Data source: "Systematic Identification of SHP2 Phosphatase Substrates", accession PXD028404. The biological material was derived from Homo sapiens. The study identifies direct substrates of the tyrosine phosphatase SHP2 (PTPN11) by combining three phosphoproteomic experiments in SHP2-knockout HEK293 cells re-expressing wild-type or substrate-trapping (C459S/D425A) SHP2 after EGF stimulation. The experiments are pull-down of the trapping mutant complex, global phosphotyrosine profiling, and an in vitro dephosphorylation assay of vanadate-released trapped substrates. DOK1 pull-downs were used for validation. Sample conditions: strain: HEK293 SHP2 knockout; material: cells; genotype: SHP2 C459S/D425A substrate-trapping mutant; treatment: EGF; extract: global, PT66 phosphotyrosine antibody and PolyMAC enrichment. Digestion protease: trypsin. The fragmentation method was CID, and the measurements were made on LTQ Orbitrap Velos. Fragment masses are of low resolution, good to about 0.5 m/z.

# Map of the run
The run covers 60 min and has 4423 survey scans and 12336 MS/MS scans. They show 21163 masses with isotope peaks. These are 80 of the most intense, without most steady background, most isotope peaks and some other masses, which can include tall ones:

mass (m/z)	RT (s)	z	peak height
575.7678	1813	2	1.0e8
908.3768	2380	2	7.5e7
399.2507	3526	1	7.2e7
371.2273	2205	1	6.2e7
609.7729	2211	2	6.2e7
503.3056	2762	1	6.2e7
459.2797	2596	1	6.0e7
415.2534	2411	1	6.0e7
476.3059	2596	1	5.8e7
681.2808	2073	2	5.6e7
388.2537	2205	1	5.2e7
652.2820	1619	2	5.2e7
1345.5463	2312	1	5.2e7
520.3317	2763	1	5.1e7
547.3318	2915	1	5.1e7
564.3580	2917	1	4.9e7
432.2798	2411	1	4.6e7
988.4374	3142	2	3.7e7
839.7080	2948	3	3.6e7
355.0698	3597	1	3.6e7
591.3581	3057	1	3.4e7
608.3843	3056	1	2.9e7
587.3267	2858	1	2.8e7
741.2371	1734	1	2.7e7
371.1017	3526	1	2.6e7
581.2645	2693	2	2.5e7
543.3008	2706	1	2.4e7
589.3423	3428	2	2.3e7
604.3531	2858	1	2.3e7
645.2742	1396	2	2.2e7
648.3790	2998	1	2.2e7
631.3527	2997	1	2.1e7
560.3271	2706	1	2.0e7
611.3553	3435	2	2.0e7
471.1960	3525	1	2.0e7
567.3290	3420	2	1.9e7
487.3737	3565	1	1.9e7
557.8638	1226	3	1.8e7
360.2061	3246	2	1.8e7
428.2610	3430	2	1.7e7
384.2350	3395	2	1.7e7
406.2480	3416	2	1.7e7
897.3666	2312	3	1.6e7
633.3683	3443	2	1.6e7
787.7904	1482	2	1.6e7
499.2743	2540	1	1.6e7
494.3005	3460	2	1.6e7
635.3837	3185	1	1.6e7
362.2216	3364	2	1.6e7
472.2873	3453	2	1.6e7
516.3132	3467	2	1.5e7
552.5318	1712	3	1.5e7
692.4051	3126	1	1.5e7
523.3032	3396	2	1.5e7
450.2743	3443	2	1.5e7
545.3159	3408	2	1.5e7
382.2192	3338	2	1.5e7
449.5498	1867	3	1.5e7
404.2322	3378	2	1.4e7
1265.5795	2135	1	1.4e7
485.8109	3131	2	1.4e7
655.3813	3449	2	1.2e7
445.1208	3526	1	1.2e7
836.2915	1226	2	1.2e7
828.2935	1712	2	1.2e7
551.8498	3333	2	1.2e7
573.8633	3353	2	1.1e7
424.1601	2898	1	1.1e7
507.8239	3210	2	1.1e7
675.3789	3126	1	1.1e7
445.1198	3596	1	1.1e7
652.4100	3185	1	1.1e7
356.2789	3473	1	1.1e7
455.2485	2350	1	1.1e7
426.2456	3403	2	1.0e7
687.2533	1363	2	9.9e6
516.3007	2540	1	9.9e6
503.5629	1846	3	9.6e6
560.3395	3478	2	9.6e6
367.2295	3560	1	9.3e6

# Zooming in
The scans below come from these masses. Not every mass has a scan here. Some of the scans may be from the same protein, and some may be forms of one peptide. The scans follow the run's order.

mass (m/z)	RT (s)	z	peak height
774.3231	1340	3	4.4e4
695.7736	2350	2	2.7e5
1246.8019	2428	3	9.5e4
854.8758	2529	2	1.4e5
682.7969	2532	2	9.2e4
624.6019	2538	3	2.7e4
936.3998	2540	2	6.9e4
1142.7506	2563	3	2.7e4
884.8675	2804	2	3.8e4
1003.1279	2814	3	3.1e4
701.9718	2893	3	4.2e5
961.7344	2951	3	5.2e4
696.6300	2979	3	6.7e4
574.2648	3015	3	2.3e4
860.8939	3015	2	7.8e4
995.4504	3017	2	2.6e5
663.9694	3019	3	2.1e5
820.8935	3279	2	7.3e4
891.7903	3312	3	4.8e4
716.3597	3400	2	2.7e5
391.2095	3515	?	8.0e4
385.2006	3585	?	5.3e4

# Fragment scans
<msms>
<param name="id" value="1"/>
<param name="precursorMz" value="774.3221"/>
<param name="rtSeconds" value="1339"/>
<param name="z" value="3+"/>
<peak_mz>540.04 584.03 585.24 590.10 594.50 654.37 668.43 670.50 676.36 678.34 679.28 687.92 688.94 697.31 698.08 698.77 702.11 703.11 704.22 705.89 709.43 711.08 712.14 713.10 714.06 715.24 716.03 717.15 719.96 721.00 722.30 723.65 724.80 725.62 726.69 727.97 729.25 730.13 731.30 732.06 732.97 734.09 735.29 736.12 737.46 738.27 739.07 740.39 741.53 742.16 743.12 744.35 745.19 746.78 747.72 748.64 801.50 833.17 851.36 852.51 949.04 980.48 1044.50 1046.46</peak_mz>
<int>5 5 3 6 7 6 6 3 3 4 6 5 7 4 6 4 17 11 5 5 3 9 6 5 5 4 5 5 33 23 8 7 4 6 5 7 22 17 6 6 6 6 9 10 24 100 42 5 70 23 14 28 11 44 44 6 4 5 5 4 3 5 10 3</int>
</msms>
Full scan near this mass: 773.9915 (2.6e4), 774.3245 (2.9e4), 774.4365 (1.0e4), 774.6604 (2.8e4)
Peptide call: no peptide assigned

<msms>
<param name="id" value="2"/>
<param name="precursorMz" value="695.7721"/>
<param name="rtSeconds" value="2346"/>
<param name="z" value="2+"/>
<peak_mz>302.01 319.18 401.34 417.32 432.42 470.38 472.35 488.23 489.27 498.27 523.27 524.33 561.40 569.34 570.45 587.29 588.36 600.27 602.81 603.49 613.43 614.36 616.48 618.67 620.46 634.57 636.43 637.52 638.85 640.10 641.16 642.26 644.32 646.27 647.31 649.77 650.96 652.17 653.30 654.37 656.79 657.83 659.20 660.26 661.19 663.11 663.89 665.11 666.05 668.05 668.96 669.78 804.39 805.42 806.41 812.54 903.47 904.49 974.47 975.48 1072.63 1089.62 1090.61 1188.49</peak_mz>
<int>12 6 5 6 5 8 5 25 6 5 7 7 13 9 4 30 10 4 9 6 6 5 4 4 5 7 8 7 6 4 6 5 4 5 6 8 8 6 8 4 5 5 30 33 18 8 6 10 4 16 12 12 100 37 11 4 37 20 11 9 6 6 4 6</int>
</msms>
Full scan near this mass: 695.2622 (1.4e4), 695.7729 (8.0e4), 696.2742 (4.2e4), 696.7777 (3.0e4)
Peptide call: DADDAVY(ph)ELDGK 99%
Source protein: Serine/arginine-rich splicing factor 5 (SRSF5, Q13243)
Peak labels: 302.01 = b3 | 319.18 = y3 | 417.32 = b4 | 432.42 = y4 | 488.23 = b5 | 489.27 = b5 isotope | 561.40 = y5 | 569.34 = b6-H2O | 570.45 = b6-H2O isotope | 587.29 = b6 | 588.36 = b6 isotope | 602.81 = y10++ | 804.39 = y6 | 805.42 = y6 isotope | 903.47 = y7 | 904.49 = y7 isotope | 974.47 = y8 | 1089.62 = y9 | 1090.61 = y9 isotope

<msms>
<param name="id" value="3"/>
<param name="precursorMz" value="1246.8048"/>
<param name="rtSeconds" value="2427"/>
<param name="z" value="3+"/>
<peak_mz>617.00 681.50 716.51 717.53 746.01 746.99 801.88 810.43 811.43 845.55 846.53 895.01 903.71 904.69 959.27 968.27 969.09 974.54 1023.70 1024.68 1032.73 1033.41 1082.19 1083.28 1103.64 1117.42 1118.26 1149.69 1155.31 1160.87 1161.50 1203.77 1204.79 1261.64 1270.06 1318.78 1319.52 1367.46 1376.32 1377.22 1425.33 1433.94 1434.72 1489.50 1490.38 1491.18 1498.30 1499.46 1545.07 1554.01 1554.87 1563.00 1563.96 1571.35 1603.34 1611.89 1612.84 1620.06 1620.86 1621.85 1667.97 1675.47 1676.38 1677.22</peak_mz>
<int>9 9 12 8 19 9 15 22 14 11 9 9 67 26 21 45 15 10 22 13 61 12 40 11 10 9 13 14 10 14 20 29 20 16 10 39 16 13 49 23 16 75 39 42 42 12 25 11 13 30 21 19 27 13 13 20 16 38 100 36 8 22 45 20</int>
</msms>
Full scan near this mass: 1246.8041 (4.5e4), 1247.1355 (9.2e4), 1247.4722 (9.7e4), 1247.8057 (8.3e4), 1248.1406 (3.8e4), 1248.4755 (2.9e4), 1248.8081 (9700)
Peptide call: EEIQDEEDDDDY(ph)VEEGEEEEEEEEGGLRGEK 99%
Source protein: Acidic leucine-rich nuclear phosphoprotein 32 family member E (ANP32E, Q9BTT0)
Peak labels: 617.00 = y11++ | 681.50 = y12++ | 716.51 = y7 | 746.01 = y13++ | 810.43 = y14++ | 845.55 = y8 | 903.71 = y16++ | 968.27 = y17++ | 974.54 = y9 | 1032.73 = y18++ | 1082.19 = y19++ | 1103.64 = y10 | 1160.87 = y29+++ | 1203.77 = y20++ or y30+++ | 1318.78 = y22++ or b21++ | 1376.32 = y23++ | 1433.94 = y24++ | 1498.30 = y25++ | 1563.00 = y26++ | 1620.06 = y27++ | 1675.47 = b13

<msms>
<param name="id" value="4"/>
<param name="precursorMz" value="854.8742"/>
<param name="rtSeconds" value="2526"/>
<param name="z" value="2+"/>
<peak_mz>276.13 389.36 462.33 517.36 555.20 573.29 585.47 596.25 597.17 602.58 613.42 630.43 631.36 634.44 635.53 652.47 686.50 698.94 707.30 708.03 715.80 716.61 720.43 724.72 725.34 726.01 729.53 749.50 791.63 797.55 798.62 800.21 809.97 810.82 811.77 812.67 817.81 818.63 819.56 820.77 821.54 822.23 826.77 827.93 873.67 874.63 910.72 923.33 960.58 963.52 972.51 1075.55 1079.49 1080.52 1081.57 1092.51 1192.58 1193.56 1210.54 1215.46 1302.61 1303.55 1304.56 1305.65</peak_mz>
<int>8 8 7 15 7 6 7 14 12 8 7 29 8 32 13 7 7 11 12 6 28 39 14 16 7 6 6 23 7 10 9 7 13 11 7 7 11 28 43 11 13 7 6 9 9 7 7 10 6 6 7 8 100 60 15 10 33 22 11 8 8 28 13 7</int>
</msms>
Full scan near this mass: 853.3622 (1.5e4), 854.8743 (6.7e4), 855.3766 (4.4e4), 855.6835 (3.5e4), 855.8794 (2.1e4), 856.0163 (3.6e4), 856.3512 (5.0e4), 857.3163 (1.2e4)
Peptide call: LFQQIY(ph)SDGSDEVK 95%
Source protein: Protein SGT1 homolog (SUGT1, Q9Y2Z0)
Peak labels: 389.36 = b3 | 517.36 = b4 | 602.58 = a5 | 613.42 = b5-NH3 | 630.43 = b5 | 631.36 = b5 isotope | 634.44 = y6 | 635.53 = y6 isotope | 749.50 = y7 | 873.67 = b6 | 874.63 = b6 isotope | 960.58 = b7 | 1075.55 = b8 | 1079.49 = y9 | 1080.52 = y9 isotope | 1192.58 = y10 | 1193.56 = y10 isotope | 1302.61 = y11-H2O | 1303.55 = y11-NH3 | 1304.56 = y11-NH3 isotope

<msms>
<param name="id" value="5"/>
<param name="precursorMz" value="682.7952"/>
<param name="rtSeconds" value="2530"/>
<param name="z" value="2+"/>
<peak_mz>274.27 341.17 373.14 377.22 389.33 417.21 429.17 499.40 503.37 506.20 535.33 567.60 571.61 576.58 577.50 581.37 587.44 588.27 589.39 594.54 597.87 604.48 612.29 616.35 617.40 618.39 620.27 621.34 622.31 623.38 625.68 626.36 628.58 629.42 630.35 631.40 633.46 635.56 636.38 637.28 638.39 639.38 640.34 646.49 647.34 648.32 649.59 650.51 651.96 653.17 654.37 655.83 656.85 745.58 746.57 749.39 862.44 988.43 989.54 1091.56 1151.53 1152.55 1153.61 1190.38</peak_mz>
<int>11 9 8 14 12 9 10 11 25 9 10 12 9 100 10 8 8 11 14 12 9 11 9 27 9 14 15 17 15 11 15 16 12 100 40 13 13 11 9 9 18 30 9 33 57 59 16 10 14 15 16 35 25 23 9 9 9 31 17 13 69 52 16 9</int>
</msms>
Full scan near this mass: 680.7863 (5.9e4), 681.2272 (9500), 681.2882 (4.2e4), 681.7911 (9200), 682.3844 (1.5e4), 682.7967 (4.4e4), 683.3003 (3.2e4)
Peptide call: NVYY(ph)ELNDVR 99%
Source protein: Sickle tail protein homolog (KIAA1217, Q5T5P2)
Peak labels: 274.27 = y2 | 377.22 = b3 | 389.33 = y3 | 503.37 = y4 | 576.58 = y8++ | 616.35 = y5 | 617.40 = y5 isotope | 620.27 = b4 | 745.58 = y6 | 746.57 = y6 isotope | 749.39 = b5 | 862.44 = b6 | 988.43 = y7 | 989.54 = y7 isotope | 1091.56 = b8 | 1151.53 = y8 | 1152.55 = y8 isotope

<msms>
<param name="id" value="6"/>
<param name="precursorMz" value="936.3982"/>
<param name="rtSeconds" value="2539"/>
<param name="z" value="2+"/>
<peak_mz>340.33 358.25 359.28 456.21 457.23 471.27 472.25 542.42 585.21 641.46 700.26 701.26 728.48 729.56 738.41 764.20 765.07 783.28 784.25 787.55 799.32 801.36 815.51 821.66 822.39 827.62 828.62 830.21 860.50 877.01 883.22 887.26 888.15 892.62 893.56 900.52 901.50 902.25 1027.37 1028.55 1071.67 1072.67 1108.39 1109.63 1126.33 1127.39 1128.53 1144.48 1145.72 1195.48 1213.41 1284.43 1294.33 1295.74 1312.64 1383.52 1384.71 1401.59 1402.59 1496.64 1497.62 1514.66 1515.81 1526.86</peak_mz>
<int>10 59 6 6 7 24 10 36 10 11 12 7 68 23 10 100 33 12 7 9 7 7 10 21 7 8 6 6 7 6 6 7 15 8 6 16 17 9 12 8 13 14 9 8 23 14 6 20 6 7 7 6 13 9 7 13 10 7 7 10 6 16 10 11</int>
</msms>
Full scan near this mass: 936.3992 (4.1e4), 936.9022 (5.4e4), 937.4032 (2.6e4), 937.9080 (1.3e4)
Peptide call: ETDPDY(ph)EDVSVALPNK 99%
Source protein: YEATS domain-containing protein 2 (YEATS2, Q9ULM3)
Peak labels: 340.33 = y3-H2O | 358.25 = y3 | 359.28 = y3 isotope | 471.27 = y4 | 472.25 = y4 isotope | 542.42 = y5 | 641.46 = y6 | 728.48 = y7 | 729.56 = y7 isotope | 764.20 = y13++ | 783.28 = b6-H2O | 801.36 = b6 | 821.66 = y14++ | 827.62 = y8 | 1027.37 = b8-H2O | 1028.55 = b8-H2O isotope | 1071.67 = y10 | 1126.33 = b9-H2O | 1127.39 = b9-H2O isotope | 1144.48 = b9 | 1213.41 = b10-H2O | 1312.64 = b11-H2O | 1383.52 = b12-H2O | 1384.71 = b12-H2O isotope | 1401.59 = b12 | 1402.59 = b12 isotope | 1496.64 = b13-H2O | 1497.62 = b13-H2O isotope | 1514.66 = b13 | 1515.81 = b13 isotope | 1526.86 = y13

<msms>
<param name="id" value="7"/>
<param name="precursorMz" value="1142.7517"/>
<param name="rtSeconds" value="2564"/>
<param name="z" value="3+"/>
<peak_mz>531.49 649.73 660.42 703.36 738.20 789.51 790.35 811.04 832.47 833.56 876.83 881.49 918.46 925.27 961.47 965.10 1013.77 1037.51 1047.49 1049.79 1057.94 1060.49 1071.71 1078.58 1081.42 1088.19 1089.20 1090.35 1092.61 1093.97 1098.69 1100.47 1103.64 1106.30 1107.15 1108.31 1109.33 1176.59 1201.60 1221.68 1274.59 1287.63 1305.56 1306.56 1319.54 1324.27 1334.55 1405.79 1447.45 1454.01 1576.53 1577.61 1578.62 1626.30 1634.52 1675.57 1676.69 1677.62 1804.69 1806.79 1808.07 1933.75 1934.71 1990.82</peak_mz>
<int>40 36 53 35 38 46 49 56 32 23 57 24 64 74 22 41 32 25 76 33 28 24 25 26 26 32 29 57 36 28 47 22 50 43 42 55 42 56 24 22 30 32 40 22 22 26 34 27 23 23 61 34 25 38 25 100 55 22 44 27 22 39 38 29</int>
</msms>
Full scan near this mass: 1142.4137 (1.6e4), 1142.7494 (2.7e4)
Peptide call: EEIQDEEDDDDY(ph)VEEGEEEEEEEEGGLR with an M+2 precursor 98%
Source protein: Acidic leucine-rich nuclear phosphoprotein 32 family member E (ANP32E, Q9BTT0)
Peak labels: 531.49 = y5 | 660.42 = y6 | 789.51 = y7 | 811.04 = y14++ | 918.46 = y8 | 925.27 = y16++ | 1037.51 = y17-H2O++ | 1047.49 = y9 | 1060.49 = b17++ | 1176.59 = y10 | 1305.56 = y11 | 1306.56 = y11 isotope | 1405.79 = y23++ | 1447.45 = b23++ | 1454.01 = y24-H2O++ | 1576.53 = b12 | 1577.61 = b12 isotope | 1675.57 = b13 | 1676.69 = b13 isotope | 1804.69 = b14 | 1933.75 = b15 | 1934.71 = b15 isotope | 1990.82 = b16

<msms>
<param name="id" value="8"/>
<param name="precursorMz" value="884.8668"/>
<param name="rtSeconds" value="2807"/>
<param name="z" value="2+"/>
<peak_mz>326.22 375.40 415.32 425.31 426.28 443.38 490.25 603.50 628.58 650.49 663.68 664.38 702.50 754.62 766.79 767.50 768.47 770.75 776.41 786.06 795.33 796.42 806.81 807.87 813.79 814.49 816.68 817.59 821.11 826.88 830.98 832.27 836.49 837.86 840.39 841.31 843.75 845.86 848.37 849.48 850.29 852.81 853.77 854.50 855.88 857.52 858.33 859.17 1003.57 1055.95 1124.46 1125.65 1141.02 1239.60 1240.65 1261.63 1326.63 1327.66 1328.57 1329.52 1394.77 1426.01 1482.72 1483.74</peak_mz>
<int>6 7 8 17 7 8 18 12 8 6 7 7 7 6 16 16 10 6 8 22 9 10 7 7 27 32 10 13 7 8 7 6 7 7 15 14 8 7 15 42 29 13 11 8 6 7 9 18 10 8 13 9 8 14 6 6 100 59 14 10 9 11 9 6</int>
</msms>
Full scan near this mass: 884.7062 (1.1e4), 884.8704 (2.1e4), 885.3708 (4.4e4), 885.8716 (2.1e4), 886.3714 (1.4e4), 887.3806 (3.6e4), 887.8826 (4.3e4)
Peptide call: AAGSGVSDY(ph)DYLDLDK 90%; AAGSGVSDYDY(ph)LDLDK 5%
Source protein: E3 ubiquitin-protein ligase TRIM9 (TRIM9, Q9C026)
Peak labels, assuming the first: 326.22 = b5-H2O | 375.40 = y3 | 415.32 = a6 | 425.31 = b6-H2O | 443.38 = b6 | 490.25 = y4 | 603.50 = y5 | 849.48 = y15++ | 1003.57 = b10 | 1124.46 = y8 | 1125.65 = y8 isotope | 1239.60 = y9 | 1240.65 = y9 isotope | 1261.63 = b12-H2O | 1326.63 = y10 | 1327.66 = y10 isotope | 1394.77 = b13 | 1482.72 = y12 | 1483.74 = y12 isotope

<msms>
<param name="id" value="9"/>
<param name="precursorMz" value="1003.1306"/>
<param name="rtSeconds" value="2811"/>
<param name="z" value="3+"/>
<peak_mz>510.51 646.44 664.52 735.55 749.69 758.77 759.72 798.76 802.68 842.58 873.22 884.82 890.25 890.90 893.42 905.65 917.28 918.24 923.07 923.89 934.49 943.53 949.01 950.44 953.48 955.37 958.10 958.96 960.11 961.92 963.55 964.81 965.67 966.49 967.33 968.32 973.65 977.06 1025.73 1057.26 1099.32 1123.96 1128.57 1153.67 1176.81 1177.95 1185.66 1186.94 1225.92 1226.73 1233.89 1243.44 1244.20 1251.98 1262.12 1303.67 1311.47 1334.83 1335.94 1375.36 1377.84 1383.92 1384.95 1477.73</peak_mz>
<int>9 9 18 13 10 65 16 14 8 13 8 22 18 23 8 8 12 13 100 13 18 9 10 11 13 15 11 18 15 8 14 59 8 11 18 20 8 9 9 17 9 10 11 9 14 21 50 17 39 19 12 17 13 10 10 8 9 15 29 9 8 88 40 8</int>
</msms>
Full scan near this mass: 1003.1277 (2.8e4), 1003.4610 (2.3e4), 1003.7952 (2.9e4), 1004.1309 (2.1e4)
Peptide call: QLPALDGSLM(ox)GPES(ph)PPAQEEEAPVSPHK 80%; QLPALDGSLM(ox)GPESPPAQEEEAPVS(ph)PHK 5%
Source protein: Protein KRI1 homolog (KRI1, Q8N9T8)
Peak labels, assuming the first: 646.44 = y6-H2O | 664.52 = y6 | 735.55 = y7 | 758.77 = y14++ | 923.07 = y26+++ | 934.49 = y18-H3PO4++ or b18-H2O++ | 943.53 = b18++ | 958.96 = b19-H3PO4++ | 1057.26 = y19++ | 1185.66 = y22++ | 1243.44 = y23++ | 1303.67 = y12-H2O | 1334.83 = y26-H3PO4++ or y25++ | 1383.92 = y26++

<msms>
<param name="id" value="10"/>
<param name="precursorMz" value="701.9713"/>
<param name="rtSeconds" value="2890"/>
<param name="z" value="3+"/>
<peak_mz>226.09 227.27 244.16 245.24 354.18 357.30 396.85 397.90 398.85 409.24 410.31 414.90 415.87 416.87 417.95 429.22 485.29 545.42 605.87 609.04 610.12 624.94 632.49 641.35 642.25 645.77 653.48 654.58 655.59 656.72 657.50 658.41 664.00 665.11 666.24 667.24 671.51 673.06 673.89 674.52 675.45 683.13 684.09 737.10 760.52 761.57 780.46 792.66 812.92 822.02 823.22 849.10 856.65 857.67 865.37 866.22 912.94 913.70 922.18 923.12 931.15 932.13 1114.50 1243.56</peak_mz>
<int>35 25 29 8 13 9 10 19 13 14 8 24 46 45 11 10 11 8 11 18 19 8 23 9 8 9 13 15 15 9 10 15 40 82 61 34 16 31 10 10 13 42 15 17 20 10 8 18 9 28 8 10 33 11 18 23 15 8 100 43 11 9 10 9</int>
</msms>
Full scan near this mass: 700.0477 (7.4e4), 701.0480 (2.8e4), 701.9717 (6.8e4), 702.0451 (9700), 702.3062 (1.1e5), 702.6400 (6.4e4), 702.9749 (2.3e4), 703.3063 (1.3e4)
Peptide call: EELMS(ph)SDLEETAGSTSIPK 60%; EELMSS(ph)DLEETAGSTSIPK 35%
Source protein: Nucleolar protein 56 (NOP56, O00567)
Peak labels, assuming the first: 226.09 = y2-H2O | 244.16 = y2 | 354.18 = b3-H2O | 357.30 = y3 | 485.29 = b4-H2O | 545.42 = y5 | 632.49 = y6 | 664.00 = b11-H2O++ | 671.51 = y7-H2O | 673.06 = b11++ | 674.52 = y13++ | 737.10 = b13++ | 760.52 = y8 | 761.57 = y8 isotope | 780.46 = b14++ | 822.02 = b15-H2O++ | 922.18 = b17-H2O++ | 931.15 = b17++ | 1114.50 = b9 | 1243.56 = b10

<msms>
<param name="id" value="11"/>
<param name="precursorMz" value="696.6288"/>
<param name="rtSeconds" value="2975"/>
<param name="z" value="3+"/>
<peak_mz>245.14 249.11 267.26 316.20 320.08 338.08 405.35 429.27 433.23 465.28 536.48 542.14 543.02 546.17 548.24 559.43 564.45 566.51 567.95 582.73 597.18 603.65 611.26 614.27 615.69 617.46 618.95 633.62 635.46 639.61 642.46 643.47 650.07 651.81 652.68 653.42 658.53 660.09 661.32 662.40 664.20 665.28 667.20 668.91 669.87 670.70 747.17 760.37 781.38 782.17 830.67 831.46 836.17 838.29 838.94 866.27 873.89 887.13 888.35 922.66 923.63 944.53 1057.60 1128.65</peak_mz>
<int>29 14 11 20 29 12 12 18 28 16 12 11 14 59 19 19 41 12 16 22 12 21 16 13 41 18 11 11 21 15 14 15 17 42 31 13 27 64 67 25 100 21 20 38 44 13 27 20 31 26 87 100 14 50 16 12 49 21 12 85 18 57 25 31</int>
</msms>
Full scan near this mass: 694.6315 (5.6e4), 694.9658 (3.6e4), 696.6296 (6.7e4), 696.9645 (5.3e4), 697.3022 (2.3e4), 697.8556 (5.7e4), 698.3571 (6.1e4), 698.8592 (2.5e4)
Peptide call: DEALSDGDDLRDFPS(ph)DLK 80%; something else 20%
Peak labels: 245.14 = b2 | 316.20 = b3 | 429.27 = b4 | 542.14 = y4 | 615.69 = y16+++ | 651.81 = b12++ | 658.53 = y17+++ | 664.20 = precursor-H3PO4+++ | 781.38 = y14-H3PO4++ | 830.67 = y14++ | 887.13 = y15++ | 922.66 = y16++ or b17-H3PO4++ | 1057.60 = y8

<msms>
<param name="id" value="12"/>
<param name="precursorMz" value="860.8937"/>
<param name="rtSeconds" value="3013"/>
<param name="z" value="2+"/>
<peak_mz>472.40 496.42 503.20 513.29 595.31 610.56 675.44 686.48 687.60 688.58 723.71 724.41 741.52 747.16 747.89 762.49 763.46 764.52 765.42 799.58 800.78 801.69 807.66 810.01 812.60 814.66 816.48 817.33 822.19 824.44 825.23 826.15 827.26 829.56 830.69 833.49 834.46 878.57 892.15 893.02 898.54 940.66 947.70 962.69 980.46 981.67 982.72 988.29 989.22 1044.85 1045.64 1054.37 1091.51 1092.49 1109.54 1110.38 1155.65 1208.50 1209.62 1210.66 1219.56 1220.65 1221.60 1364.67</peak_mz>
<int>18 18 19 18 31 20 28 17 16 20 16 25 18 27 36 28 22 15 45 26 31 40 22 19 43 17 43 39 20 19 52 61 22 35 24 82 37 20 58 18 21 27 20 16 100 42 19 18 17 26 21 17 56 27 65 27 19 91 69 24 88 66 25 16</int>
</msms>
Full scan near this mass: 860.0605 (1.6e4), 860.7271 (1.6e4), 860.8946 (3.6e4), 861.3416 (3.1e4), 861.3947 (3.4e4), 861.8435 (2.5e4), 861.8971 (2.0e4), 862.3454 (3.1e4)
Peptide call: LNEGVVEFASY(ph)GDLK 95%
Source protein: Serine/arginine-rich splicing factor 5 (SRSF5, Q13243)
Peak labels: 496.42 = b5-NH3 | 513.29 = b5 | 675.44 = y5 | 724.41 = b7-NH3 | 741.52 = b7 | 762.49 = y6 | 833.49 = y7 | 834.46 = y7 isotope | 980.46 = y8 | 1109.54 = y9 | 1110.38 = y9 isotope | 1208.50 = y10 | 1209.62 = y10 isotope | 1364.67 = y12

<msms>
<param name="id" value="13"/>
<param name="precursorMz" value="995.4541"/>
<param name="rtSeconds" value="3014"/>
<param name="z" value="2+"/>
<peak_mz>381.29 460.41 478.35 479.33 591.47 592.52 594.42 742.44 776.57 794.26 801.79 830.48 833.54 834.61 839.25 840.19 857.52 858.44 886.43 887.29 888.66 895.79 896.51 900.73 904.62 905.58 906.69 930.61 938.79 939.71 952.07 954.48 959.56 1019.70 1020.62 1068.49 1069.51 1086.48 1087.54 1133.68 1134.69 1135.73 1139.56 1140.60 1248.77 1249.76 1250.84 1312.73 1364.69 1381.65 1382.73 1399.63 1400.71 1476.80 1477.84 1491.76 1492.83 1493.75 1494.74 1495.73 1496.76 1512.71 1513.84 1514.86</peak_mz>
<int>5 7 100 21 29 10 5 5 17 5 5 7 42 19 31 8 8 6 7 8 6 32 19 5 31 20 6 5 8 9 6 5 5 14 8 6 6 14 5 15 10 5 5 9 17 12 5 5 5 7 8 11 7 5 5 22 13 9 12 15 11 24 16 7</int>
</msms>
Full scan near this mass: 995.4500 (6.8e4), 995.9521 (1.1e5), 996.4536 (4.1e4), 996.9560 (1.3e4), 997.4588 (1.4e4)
Peptide call: LSLGQY(ph)DNDAGGQLPFSK 99%
Source protein: Tensin-3 (TNS3, Q68CZ2)
Peak labels: 381.29 = y3 | 460.41 = y4-H2O | 478.35 = y4 | 479.33 = y4 isotope | 591.47 = y5 | 592.52 = y5 isotope | 742.44 = b6 | 776.57 = y7 | 833.54 = y8 | 834.61 = y8 isotope | 839.25 = y15++ | 857.52 = b7 | 895.79 = y16++ | 904.62 = y9 | 905.58 = y9 isotope | 954.48 = b8-NH3 | 1019.70 = y10 | 1020.62 = y10 isotope | 1068.49 = b9-H2O | 1086.48 = b9 | 1087.54 = b9 isotope | 1133.68 = y11 | 1134.69 = y11 isotope | 1139.56 = b10-H2O | 1140.60 = b10-NH3 | 1248.77 = y12 | 1249.76 = y12 isotope | 1381.65 = b13-H2O | 1382.73 = b13-NH3 | 1399.63 = b13 | 1400.71 = b13 isotope | 1491.76 = y13 | 1492.83 = y13 isotope | 1494.74 = b14-H2O | 1495.73 = b14-NH3 | 1496.76 = b14-NH3 isotope | 1512.71 = b14 | 1513.84 = b14 isotope

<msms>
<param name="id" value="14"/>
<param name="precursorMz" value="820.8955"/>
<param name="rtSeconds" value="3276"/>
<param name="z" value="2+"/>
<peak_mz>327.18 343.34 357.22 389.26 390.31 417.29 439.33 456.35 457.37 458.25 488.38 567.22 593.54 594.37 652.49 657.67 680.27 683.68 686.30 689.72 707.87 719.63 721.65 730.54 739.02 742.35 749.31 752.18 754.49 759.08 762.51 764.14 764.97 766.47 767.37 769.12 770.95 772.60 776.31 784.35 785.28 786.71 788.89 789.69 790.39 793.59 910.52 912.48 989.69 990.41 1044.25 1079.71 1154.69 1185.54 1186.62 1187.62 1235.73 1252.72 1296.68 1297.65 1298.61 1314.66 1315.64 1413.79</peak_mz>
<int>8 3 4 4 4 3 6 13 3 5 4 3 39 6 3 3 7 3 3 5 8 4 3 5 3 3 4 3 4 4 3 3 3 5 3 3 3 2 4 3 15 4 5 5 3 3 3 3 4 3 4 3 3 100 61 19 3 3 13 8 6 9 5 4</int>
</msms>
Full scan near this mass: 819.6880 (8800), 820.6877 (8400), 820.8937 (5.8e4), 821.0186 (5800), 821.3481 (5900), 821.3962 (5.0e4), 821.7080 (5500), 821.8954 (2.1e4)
Peptide call: LNVEPDY(ph)LEVLEK 99%
Source protein: SLIT and NTRK-like protein 5 (SLITRK5, O94991)
Peak labels: 327.18 = b3 | 389.26 = y3 | 439.33 = b4-NH3 | 456.35 = b4 | 457.37 = b4 isotope | 488.38 = y4 | 593.54 = y9++ | 730.54 = y6 | 1185.54 = y9 | 1186.62 = y9 isotope | 1252.72 = b10 | 1296.68 = y10-H2O | 1314.66 = y10 | 1315.64 = y10 isotope | 1413.79 = y11

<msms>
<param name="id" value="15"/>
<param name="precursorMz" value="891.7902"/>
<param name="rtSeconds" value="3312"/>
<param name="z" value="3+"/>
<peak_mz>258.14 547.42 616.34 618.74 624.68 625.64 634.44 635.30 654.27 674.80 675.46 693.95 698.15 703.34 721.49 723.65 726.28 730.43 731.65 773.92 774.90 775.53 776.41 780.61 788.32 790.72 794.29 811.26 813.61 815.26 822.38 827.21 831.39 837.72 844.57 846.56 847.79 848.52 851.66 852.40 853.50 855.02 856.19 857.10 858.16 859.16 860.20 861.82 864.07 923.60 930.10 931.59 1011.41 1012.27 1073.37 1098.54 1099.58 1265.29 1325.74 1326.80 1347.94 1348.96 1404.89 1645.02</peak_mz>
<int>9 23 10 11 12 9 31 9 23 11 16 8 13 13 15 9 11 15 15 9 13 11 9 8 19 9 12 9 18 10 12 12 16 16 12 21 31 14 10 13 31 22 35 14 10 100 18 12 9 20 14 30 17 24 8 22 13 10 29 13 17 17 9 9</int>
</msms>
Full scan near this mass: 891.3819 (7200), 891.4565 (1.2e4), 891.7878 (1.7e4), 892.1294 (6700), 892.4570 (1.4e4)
Peptide call: ELLVSQHTVQLVGGLS(ph)PLSSPSDTK with an M+1 precursor 70%; ELLVSQHTVQLVGGLSPLSS(ph)PSDTK with an M+1 precursor 5%; something else 25%
Source protein: Apoptotic chromatin condensation inducer in the nucleus (ACIN1, Q9UKV3), if the peptide is right
Peak labels, assuming the first: 547.42 = y5 | 634.44 = y6 | 635.30 = y6 isotope | 674.80 = b12++ | 721.49 = y7 | 788.32 = b15++ | 859.16 = precursor-H3PO4+++ | 931.59 = y9 | 1098.54 = y10 | 1099.58 = y10 isotope | 1325.74 = y13 | 1347.94 = b12 | 1348.96 = b12 isotope | 1404.89 = b13

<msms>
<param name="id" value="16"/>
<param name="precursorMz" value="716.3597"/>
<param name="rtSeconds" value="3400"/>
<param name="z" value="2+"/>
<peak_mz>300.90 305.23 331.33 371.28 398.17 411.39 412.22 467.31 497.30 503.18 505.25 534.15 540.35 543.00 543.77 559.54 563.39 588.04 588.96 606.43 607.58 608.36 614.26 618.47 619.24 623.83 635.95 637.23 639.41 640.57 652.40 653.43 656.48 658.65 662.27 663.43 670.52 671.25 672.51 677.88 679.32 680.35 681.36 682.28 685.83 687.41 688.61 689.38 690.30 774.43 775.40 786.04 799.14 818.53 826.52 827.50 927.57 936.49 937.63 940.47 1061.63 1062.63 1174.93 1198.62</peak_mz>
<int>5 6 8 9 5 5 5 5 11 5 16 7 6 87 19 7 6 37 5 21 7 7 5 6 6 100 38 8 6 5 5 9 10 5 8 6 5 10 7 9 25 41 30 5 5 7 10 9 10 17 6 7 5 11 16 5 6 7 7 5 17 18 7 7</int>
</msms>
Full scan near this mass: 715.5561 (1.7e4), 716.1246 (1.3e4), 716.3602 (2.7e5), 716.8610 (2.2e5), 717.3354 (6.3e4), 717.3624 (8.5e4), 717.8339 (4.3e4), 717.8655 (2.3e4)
Peptide call: DAAIY(ph)LVTSLASK 99%
Source protein: Exportin-2 (CSE1L, P55060)
Peak labels: 305.23 = y3 | 371.28 = b4 | 505.25 = y5 | 588.04 = y10++ | 606.43 = y6 | 607.58 = y6 isotope | 614.26 = b5 | 623.83 = y11++ | 687.41 = y7-H2O | 818.53 = y8 | 826.52 = b7 | 827.50 = b7 isotope | 927.57 = b8 | 1061.63 = y9 | 1198.62 = b11

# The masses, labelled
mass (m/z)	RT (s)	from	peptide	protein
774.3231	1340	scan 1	unassigned	-
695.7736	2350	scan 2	DADDAVY(ph)ELDGK	SRSF5
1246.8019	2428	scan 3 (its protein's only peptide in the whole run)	EEIQDEEDDDDY(ph)VEEGEEEEEEEEGGLRGEK	ANP32E (rests on one peptide)
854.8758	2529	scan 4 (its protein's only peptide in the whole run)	LFQQIY(ph)SDGSDEVK	SUGT1 (rests on one peptide)
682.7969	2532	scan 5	NVYY(ph)ELNDVR	KIAA1217
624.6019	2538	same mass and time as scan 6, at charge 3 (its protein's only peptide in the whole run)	ETDPDY(ph)EDVSVALPNK	YEATS2 (rests on one peptide)
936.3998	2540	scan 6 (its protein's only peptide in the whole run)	ETDPDY(ph)EDVSVALPNK	YEATS2 (rests on one peptide)
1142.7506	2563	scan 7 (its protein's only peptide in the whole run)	EEIQDEEDDDDY(ph)VEEGEEEEEEEEGGLR with an M+2 precursor	ANP32E (rests on one peptide)
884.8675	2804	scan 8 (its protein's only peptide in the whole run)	AAGSGVSDY(ph)DYLDLDK (site uncertain)	TRIM9 (rests on one peptide)
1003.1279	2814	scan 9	QLPALDGSLM(ox)GPES(ph)PPAQEEEAPVSPHK (site uncertain)	KRI1
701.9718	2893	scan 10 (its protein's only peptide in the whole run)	EELMS(ph)SDLEETAGSTSIPK (site uncertain)	NOP56 (rests on one peptide)
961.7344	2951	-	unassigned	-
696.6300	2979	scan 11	DEALSDGDDLRDFPS(ph)DLK (uncertain)	-
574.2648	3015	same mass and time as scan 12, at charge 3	LNEGVVEFASY(ph)GDLK	SRSF5
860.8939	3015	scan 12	LNEGVVEFASY(ph)GDLK	SRSF5
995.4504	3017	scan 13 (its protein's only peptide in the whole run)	LSLGQY(ph)DNDAGGQLPFSK	TNS3 (rests on one peptide)
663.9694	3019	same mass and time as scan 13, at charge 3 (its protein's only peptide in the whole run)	LSLGQY(ph)DNDAGGQLPFSK	TNS3 (rests on one peptide)
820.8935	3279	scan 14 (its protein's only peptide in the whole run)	LNVEPDY(ph)LEVLEK	SLITRK5 (rests on one peptide)
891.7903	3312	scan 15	ELLVSQHTVQLVGGLS(ph)PLSSPSDTK with an M+1 precursor (uncertain)	ACIN1, if the peptide is right
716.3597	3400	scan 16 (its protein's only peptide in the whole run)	DAAIY(ph)LVTSLASK	CSE1L (rests on one peptide)
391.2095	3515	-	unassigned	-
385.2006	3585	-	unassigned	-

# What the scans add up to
- Scans 2 and 12: 2 peptides of Serine/arginine-rich splicing factor 5 (SRSF5, Q13243). These scans cover residues 49-60 and 144-158 of its 272 residues.
- Scans 3 and 7: 2 peptides of Acidic leucine-rich nuclear phosphoprotein 32 family member E (ANP32E, Q9BTT0). These scans cover residues 224-254 of its 268 residues.